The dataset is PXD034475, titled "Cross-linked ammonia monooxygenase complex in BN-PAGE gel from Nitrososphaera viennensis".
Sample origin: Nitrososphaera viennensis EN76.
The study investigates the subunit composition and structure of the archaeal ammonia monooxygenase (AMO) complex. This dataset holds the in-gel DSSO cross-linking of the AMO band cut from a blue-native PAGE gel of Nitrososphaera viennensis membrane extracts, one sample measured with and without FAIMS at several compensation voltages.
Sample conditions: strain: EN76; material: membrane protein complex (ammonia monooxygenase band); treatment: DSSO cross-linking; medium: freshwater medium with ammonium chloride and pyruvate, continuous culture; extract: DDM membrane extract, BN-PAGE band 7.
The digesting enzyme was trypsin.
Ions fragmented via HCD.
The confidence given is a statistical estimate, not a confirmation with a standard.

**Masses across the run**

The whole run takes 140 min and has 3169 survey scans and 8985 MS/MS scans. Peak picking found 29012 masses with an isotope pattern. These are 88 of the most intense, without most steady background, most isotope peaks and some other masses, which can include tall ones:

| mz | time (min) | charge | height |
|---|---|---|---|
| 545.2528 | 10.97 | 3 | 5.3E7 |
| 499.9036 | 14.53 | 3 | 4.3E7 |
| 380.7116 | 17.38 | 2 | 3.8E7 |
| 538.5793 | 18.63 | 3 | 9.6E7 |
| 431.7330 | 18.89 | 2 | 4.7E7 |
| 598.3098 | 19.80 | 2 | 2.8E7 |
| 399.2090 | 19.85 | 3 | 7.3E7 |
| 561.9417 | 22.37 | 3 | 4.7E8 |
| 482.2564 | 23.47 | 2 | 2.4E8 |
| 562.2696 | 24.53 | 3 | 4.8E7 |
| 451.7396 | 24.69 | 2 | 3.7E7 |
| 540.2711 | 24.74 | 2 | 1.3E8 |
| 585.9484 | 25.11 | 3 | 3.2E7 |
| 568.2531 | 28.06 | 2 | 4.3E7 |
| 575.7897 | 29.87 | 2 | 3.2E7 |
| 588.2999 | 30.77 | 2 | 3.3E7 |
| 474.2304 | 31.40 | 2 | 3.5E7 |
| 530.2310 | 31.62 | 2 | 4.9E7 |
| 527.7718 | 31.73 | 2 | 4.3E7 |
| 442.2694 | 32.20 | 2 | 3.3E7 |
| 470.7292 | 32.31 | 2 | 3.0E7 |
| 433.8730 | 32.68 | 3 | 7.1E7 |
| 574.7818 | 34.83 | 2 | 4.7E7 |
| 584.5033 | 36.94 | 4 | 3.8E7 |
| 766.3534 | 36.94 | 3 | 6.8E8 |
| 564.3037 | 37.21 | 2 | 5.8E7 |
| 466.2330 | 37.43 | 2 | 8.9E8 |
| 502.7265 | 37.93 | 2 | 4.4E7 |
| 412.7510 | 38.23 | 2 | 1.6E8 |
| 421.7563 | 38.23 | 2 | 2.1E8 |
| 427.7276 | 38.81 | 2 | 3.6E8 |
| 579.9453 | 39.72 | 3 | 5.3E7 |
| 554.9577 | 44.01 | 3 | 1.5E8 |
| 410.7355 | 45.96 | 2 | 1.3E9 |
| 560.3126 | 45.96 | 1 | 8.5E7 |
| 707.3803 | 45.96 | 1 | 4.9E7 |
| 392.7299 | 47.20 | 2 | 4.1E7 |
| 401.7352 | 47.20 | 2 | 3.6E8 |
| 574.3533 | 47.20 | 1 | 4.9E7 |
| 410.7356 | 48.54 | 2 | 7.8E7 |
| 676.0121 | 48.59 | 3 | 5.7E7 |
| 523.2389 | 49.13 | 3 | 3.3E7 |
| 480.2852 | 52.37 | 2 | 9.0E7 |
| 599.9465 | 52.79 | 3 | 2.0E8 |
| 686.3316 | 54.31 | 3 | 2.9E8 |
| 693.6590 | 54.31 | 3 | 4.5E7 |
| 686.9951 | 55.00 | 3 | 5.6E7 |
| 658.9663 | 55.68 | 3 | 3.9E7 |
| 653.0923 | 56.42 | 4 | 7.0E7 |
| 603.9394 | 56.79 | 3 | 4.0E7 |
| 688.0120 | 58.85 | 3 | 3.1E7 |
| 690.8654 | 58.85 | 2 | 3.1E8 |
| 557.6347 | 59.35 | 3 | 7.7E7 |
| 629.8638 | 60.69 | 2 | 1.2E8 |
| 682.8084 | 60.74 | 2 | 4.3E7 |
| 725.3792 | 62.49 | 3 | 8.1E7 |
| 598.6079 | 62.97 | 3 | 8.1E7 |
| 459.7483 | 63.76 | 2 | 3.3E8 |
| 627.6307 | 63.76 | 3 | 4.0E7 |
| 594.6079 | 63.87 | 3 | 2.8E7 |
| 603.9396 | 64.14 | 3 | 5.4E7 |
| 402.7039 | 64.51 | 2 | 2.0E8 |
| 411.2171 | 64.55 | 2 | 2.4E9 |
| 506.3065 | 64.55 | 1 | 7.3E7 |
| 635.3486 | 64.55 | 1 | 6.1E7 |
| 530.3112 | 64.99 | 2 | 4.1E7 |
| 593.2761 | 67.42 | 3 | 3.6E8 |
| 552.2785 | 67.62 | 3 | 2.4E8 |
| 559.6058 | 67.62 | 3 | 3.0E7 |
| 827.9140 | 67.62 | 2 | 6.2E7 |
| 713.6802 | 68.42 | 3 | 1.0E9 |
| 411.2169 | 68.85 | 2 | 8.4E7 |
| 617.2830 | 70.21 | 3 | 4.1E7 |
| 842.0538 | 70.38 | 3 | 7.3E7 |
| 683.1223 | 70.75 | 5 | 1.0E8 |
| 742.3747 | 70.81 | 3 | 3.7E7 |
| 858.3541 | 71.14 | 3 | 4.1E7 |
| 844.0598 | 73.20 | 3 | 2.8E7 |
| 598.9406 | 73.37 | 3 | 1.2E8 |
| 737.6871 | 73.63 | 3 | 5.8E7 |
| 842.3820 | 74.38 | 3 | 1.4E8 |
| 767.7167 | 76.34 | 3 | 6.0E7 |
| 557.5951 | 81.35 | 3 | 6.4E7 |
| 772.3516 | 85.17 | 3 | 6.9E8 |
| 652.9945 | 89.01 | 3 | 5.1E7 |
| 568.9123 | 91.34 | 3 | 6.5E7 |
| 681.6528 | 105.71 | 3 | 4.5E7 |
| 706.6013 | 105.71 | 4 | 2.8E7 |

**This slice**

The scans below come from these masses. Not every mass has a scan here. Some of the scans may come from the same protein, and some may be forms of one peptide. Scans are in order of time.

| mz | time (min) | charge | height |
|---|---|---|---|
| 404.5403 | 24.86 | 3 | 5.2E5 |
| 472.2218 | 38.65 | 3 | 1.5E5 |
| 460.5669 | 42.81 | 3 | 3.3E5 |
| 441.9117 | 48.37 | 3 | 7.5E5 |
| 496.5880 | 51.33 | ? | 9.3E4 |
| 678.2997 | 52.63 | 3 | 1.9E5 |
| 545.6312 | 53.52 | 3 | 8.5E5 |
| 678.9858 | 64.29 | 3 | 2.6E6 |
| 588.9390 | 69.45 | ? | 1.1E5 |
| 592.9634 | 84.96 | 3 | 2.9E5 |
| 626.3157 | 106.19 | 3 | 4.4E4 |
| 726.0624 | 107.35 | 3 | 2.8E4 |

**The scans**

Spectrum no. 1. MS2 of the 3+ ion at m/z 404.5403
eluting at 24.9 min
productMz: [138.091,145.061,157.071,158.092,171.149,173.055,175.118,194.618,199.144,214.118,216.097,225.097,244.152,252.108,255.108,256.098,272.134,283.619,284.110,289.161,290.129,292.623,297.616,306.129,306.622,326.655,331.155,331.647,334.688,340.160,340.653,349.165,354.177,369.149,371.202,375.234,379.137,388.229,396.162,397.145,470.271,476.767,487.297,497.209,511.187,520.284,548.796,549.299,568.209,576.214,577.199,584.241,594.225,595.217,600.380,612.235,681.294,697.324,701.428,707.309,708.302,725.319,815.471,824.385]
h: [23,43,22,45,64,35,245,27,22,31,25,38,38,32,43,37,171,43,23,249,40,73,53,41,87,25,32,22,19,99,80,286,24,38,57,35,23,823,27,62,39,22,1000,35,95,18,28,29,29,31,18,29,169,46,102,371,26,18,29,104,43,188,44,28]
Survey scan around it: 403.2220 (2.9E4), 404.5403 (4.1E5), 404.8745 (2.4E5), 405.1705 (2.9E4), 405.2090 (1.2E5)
Potential peptides:
* N(deam)GSHNTLVVNR (99%)
Source protein: Putative AAA+ ATPase associated with various cellular activities (NVIE_006870, A0A060HNY1)
Identified fragments: 145.061 [a2]; 158.092 [y1-NH3]; 171.149 [VV-CO internal]; 173.055 [b2]; 175.118 [y1]; 194.618 [y3 2+]; 199.144 [VV internal]; 214.118 [VN internal]; 216.097 [NT internal]; 225.097 [SH internal]; 244.152 [y4 2+]; 252.108 [HN internal]; 256.098 [b5 2+]; 272.134 [y2-NH3]; 289.161 [y2]; 297.616 [b6-H2O 2+]; 306.622 [b6 2+]; 369.149 [a4]; 371.202 [y3-NH3]; 379.137 [b4-H2O]; 388.229 [y3]; 396.162 [GSHN internal]; 397.145 [b4]; 470.271 [y4-NH3]; 476.767 [y8 2+]; 487.297 [y4]; 511.187 [b5]; 520.284 [y9 2+]; 548.796 [y10 2+]; 549.299 [y10 2+ M+1]; 584.241 [a6]; 594.225 [b6-H2O]; 600.380 [y5]; 612.235 [b6]; 697.324 [a7]; 701.428 [y6]; 707.309 [b7-H2O]; 725.319 [b7]; 815.471 [y7]; 824.385 [b8]

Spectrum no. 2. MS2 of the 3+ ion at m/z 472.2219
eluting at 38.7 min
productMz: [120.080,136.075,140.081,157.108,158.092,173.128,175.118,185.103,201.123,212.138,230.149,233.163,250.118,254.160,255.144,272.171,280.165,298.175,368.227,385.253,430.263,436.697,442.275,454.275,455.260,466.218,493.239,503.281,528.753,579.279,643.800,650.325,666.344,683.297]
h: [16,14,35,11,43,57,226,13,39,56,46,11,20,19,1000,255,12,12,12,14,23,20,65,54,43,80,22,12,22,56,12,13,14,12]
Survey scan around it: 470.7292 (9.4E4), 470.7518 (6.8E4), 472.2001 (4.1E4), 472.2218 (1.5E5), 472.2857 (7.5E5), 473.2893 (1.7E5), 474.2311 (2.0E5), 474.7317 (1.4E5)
Potential peptides:
* QETAIAEPQSYR and a sodium ion in place of a proton (+21.982 Da), position not fixed by the fragments (90%)
Source protein: Uncharacterized protein (NVIE_005330, A0A060HDC1)
Identified fragments: 136.075 [Y immonium]; 157.108 [y1-H2O]; 158.092 [y1-NH3]; 175.118 [y1]; 436.697 [y7 2+]; 466.218 [parent-H2O 3+]; 493.239 [y8 2+]; 528.753 [y9 2+]; 579.279 [y10 2+]; 643.800 [y11 2+]; 650.325 [y5]

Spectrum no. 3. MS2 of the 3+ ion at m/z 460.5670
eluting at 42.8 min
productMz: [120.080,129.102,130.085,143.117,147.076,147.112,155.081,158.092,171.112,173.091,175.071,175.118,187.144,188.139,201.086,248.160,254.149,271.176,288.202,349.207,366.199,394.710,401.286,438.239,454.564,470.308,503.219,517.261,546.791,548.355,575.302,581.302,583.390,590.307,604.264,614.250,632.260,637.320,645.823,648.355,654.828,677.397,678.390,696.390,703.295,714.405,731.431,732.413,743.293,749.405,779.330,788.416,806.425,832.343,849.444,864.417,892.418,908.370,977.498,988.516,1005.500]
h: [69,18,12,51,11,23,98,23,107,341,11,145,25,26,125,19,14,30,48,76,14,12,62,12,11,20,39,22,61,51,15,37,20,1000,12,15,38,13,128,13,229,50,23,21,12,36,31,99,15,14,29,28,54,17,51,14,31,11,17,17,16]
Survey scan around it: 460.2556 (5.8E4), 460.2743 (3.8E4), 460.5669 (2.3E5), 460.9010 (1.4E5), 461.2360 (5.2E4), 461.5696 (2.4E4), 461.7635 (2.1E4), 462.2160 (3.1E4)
Potential peptides:
* AESSRGDEFLLR (99%)
Source protein: Uncharacterized protein (NVIE_005330, A0A060HDC1)
Identified fragments: 120.080 [F immonium]; 147.076 [SS-CO internal]; 158.092 [y1-NH3]; 173.091 [a2]; 175.071 [SS internal]; 175.118 [y1]; 201.086 [b2]; 271.176 [y2-NH3]; 288.202 [y2]; 401.286 [y3]; 454.564 [parent-H2O 3+]; 546.791 [y9 2+]; 548.355 [y4]; 581.302 [y10-H2O 2+]; 590.307 [y10 2+]; 645.823 [y11-H2O 2+]; 654.828 [y11 2+]; 677.397 [y5]; 703.295 [b7]; 832.343 [b8]; 849.444 [y7]; 988.516 [y8-NH3]

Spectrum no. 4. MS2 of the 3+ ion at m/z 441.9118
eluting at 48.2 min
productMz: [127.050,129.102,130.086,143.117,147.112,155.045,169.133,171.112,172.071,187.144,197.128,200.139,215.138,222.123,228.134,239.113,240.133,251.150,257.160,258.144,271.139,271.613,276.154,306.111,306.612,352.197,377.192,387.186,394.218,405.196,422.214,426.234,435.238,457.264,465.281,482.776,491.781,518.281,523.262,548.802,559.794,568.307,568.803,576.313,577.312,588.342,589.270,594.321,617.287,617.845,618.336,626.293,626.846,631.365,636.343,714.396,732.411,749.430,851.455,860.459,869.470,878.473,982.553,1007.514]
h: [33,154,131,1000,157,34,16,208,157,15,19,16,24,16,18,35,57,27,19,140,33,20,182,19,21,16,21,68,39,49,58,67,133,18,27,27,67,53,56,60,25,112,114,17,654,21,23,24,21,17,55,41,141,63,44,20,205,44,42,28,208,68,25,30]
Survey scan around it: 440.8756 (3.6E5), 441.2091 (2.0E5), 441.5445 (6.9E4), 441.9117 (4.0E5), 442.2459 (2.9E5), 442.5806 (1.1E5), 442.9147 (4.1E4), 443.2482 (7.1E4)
Potential peptides:
* AVGNLHTLLEEK (99%)
Source protein: TATA-box-binding protein (tbp, A0A060HKL2)
Identified fragments: 129.102 [y1-H2O]; 130.086 [y1-NH3]; 143.117 [a2]; 147.112 [y1]; 171.112 [b2]; 172.071 [GN internal]; 187.144 [TL-CO internal]; 197.128 [TL-H2O internal]; 200.139 [a3]; 215.138 [TL internal]; 228.134 [b3]; 239.113 [HT internal]; 251.150 [LH internal]; 258.144 [y2-H2O]; 271.139 [VGN internal]; 276.154 [y2]; 352.197 [LHT internal]; 387.186 [y3-H2O]; 405.196 [y3]; 422.214 [GNLH internal]; 426.234 [y7-H2O 2+]; 435.238 [y7 2+]; 457.264 [TLLE internal]; 465.281 [LHTL internal]; 482.776 [y8-H2O 2+]; 491.781 [y8 2+]; 518.281 [y4]; 548.802 [y9 2+]; 568.307 [y10-H2O 2+]; 568.803 [y10-NH3 2+]; 577.312 [y10 2+]; 617.845 [y11-H2O 2+]; 618.336 [y11-NH3 2+]; 626.846 [y11 2+]; 631.365 [y5]; 714.396 [y6-H2O]; 732.411 [y6]; 851.455 [y7-H2O]; 869.470 [y7]; 982.553 [y8]

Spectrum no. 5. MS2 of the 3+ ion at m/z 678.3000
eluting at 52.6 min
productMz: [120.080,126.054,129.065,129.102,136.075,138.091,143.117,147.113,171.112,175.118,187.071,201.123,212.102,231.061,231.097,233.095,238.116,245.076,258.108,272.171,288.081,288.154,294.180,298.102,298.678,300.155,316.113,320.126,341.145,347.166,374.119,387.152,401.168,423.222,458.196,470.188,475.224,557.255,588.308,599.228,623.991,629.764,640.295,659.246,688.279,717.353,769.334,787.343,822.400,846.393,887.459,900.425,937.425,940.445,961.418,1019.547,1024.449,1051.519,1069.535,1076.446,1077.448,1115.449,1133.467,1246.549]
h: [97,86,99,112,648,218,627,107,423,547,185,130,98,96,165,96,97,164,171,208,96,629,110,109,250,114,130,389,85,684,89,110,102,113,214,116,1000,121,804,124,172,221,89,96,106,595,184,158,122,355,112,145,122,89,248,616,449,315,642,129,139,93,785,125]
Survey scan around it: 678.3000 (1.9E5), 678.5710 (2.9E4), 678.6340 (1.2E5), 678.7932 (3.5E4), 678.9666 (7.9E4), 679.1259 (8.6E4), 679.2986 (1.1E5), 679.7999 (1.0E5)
Potential peptides:
* AVEGEATEIGDDEEIQGDR (99%)
Source protein: DEAD/DEAH box helicase domain-containing protein (NVIE_015100, A0A060HKF4)
Identified fragments: 143.117 [a2]; 171.112 [b2]; 175.118 [y1]; 187.071 [EG internal]; 231.061 [DD internal]; 231.097 [TE internal]; 238.116 [y4 2+]; 245.076 [DE internal]; 258.108 [GEA internal]; 288.081 [GDD internal]; 298.102 [EGE-H2O internal]; 300.155 [b3]; 316.113 [EGE internal]; 347.166 [y3]; 374.119 [DEE internal]; 387.152 [EGEA internal]; 401.168 [IGDD internal]; 458.196 [y4-NH3]; 475.224 [y4]; 557.255 [b6]; 588.308 [y5]; 640.295 [b7-H2O]; 717.353 [y6]; 769.334 [b8-H2O]; 787.343 [b8]; 846.393 [y7]; 900.425 [b9]; 961.418 [y8]; 1076.446 [y9]; 1077.448 [y9 M+1]; 1115.449 [y10-H2O]; 1133.467 [y10]; 1246.549 [y11]

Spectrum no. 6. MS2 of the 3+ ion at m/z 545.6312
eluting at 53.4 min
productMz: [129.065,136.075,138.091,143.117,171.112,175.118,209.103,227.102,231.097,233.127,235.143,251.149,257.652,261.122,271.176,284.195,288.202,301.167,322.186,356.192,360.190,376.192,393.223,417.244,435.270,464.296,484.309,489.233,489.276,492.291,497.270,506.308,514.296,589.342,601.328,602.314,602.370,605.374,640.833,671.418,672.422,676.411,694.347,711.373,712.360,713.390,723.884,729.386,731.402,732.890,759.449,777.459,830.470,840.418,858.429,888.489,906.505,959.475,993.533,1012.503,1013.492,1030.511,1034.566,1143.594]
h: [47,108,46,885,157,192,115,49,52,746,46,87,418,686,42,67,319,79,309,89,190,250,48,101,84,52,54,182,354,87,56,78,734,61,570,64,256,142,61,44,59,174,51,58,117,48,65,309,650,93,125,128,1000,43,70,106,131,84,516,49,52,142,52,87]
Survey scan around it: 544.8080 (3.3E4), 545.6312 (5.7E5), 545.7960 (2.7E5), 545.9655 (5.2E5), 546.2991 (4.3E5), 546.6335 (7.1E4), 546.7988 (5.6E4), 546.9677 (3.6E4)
Potential peptides:
* GIIAHLATEQSPELR (99%)
Source protein: Uncharacterized protein (NVIE_027940, A0A060HUF9)
Identified fragments: 143.117 [a2]; 171.112 [b2]; 175.118 [y1]; 209.103 [AH internal]; 227.102 [PE internal]; 231.097 [TE internal]; 251.149 [HL internal]; 257.652 [y4 2+]; 271.176 [y2-NH3]; 284.195 [b3]; 288.202 [y2]; 301.167 [y5 2+]; 322.186 [IAH internal]; 356.192 [y6-H2O 2+]; 393.223 [AHLA internal]; 417.244 [y3]; 435.270 [IIAH internal]; 464.296 [a5]; 492.291 [b5]; 497.270 [y4-NH3]; 514.296 [y4]; 601.328 [y5]; 605.374 [b6]; 640.833 [y11 2+]; 676.411 [b7]; 711.373 [y6-H2O]; 712.360 [y6-NH3]; 723.884 [y13-H2O 2+]; 729.386 [y6]; 732.890 [y13 2+]; 759.449 [b8-H2O]; 777.459 [b8]; 840.418 [y7-H2O]; 858.429 [y7]; 888.489 [b9-H2O]; 906.505 [b9]; 959.475 [y8]; 1012.503 [y9-H2O]; 1013.492 [y9-NH3]; 1030.511 [y9]; 1034.566 [b10]; 1143.594 [y10]

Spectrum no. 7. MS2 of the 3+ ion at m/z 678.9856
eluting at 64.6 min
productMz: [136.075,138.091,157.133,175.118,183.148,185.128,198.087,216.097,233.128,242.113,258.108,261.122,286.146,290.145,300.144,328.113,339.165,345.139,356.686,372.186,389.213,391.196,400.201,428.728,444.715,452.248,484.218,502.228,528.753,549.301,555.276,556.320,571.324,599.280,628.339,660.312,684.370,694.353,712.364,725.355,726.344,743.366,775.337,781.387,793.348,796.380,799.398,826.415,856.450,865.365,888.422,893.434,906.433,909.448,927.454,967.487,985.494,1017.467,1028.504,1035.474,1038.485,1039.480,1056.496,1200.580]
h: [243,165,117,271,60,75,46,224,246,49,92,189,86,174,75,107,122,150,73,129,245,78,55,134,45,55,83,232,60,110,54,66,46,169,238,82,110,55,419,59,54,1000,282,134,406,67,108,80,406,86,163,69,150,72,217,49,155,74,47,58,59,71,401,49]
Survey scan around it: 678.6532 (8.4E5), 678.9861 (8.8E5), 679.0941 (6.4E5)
Potential peptides: unidentified

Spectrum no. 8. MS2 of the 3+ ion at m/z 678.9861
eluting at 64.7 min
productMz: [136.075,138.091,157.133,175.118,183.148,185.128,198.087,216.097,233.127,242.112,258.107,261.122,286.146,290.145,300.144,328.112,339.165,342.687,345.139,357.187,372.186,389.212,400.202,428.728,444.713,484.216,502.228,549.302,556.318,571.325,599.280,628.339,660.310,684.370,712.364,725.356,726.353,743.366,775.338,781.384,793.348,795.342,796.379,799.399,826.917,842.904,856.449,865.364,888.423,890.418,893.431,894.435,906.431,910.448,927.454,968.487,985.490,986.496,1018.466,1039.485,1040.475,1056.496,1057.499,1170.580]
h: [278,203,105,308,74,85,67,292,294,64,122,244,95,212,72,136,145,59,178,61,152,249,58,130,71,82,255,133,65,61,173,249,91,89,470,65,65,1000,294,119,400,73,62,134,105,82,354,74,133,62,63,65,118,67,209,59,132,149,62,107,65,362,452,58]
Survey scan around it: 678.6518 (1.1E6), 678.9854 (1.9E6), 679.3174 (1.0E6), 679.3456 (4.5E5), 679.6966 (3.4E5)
Potential peptides:
* GNVDMILYDQSGNVKDE(-h2o)R (30%)
* GNVDMILYDQSGNVKD(-h2o)ER (5%)
* none of these (65%)
Positional isomers that this scan does not fully resolve.
Source protein: Uncharacterized protein (NVIE_000990, A0A060HFY0), if the peptide is right
Identified fragments, assuming the first: 136.075 [Y immonium]; 175.118 [y1]; 286.146 [y2]; 400.202 [y7 2+]; 628.339 [y5]; 725.356 [b7-H2O]; 726.353 [b7-NH3]; 743.366 [b7]; 781.384 [y7-H2O]; 799.399 [y7]; 888.423 [b8-H2O]; 906.431 [b8]

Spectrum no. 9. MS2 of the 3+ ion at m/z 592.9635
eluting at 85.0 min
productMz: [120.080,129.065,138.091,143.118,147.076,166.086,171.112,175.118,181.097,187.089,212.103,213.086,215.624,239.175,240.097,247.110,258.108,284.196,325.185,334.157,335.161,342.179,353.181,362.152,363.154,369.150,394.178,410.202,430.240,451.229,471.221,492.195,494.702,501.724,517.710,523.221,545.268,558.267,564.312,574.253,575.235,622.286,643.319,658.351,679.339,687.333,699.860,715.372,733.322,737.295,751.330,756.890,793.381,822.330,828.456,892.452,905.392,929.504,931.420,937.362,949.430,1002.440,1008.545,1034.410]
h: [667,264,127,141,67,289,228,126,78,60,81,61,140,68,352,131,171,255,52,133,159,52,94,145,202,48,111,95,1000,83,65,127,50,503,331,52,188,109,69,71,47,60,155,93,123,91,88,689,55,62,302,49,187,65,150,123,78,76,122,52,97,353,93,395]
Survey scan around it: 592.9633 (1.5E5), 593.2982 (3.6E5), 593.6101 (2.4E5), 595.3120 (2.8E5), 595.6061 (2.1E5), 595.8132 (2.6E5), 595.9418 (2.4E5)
Potential peptides:
* VM(ox)FLDEPTLGLDPASR (99%)
Source protein: ABC efflux transporter, ATP-binding protein, Drug Exporter-1 (DrugE1) Family (NVIE_025090, A0A060HMQ6)
Identified fragments: 120.080 [F immonium]; 175.118 [y1]; 215.624 [y4 2+]; 247.110 [b2]; 284.196 [LGL internal]; 394.178 [b3]; 430.240 [y4]; 523.221 [M(ox)FLD internal]; 545.268 [y5]; 622.286 [b5]; 658.351 [y6]; 687.333 [b6-CH4SO]; 715.372 [y7]; 733.322 [b6-H2O]; 751.330 [b6]; 756.890 [y14-H2O 2+]; 828.456 [y8]; 929.504 [y9]; 931.420 [b8-H2O]; 949.430 [b8]; 1008.545 [y10-H2O]

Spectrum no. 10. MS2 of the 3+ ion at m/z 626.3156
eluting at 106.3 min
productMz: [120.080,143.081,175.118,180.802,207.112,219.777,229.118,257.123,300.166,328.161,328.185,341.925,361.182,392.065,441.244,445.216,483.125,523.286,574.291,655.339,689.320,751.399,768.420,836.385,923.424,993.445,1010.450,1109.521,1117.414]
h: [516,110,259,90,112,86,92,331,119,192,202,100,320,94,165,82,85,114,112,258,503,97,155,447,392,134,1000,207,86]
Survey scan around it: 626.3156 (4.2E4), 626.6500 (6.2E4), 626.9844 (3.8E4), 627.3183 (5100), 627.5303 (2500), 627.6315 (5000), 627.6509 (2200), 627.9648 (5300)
Potential peptides:
* AANALVDLVSSFDNVGER (99%)
Source protein: Putative phosphate transport regulator (NVIE_026490, A0A060HN96)
Identified fragments: 120.080 [F immonium]; 143.081 [b2]; 175.118 [y1]; 229.118 [DL internal]; 257.123 [b3]; 300.166 [a4]; 328.161 [b4]; 328.185 [LVD internal]; 361.182 [y3]; 441.244 [b5]; 523.286 [b6-NH3]; 574.291 [y5]; 655.339 [b7]; 689.320 [y6]; 751.399 [b8-NH3]; 768.420 [b8]; 836.385 [y7]; 923.424 [y8]; 1010.450 [y9]; 1109.521 [y10]

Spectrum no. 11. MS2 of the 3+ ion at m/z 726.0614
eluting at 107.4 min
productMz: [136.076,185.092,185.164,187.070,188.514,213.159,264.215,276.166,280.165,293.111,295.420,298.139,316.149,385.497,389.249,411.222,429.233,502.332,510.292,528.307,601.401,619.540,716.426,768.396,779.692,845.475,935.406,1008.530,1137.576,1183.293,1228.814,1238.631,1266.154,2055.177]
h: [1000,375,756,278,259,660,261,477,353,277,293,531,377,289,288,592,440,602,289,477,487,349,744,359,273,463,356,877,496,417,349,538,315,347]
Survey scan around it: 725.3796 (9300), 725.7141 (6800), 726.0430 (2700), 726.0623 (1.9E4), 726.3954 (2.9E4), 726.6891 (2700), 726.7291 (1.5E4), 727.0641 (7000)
Potential peptides:
* VIDTVIPSLTEYEDVLITR (99%)
Source protein: Uncharacterized protein (NVIE_005330, A0A060HDC1)
Identified fragments: 136.076 [Y immonium]; 185.092 [PS internal]; 185.164 [a2]; 213.159 [b2]; 276.166 [y2]; 293.111 [EY internal]; 298.139 [DTV-H2O internal]; 316.149 [DTV internal]; 389.249 [y3]; 411.222 [b4-H2O]; 429.233 [b4]; 502.332 [y4]; 510.292 [b5-H2O]; 528.307 [b5]; 601.401 [y5]; 716.426 [y6]; 768.396 [y13 2+]; 845.475 [y7]; 1008.530 [y8]; 1137.576 [y9]; 1238.631 [y10]

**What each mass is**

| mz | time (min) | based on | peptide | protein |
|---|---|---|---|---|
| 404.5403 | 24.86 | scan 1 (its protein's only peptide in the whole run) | N(deam)GSHNTLVVNR | Putative AAA+ ATPase associated with various cellular activities (A0A060HNY1) (rests on one peptide) |
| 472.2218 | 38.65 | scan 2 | QETAIAEPQSYR + a sodium ion in place of a proton (+21.982 Da) (site open) | Uncharacterized protein (A0A060HDC1) |
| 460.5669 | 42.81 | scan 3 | AESSRGDEFLLR | Uncharacterized protein (A0A060HDC1) |
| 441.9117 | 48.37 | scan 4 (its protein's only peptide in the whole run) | AVGNLHTLLEEK | tbp (rests on one peptide) |
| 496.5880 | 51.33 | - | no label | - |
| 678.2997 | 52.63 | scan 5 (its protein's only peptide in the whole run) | AVEGEATEIGDDEEIQGDR | DEAD/DEAH box helicase domain-containing protein (A0A060HKF4) (rests on one peptide) |
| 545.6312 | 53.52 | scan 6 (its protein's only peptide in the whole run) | GIIAHLATEQSPELR | Uncharacterized protein (A0A060HUF9) (rests on one peptide) |
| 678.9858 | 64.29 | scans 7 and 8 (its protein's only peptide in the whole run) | GNVDMILYDQSGNVKDE(-h2o)R (only a guess) | Uncharacterized protein (A0A060HFY0), if the peptide is right (rests on one peptide) |
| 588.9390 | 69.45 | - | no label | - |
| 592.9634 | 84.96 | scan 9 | VM(ox)FLDEPTLGLDPASR | ABC efflux transporter, ATP-binding protein, Drug Exporter-1 (DrugE1) Family (A0A060HMQ6) |
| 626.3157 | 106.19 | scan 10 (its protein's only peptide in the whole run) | AANALVDLVSSFDNVGER | Putative phosphate transport regulator (A0A060HN96) (rests on one peptide) |
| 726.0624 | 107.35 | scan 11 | VIDTVIPSLTEYEDVLITR | Uncharacterized protein (A0A060HDC1) |

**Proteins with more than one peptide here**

- Scans 2, 3 and 11: 3 peptides of Uncharacterized protein (NVIE_005330, A0A060HDC1). These scans cover residues 311-329, 416-427 and 510-521 of its 565 residues.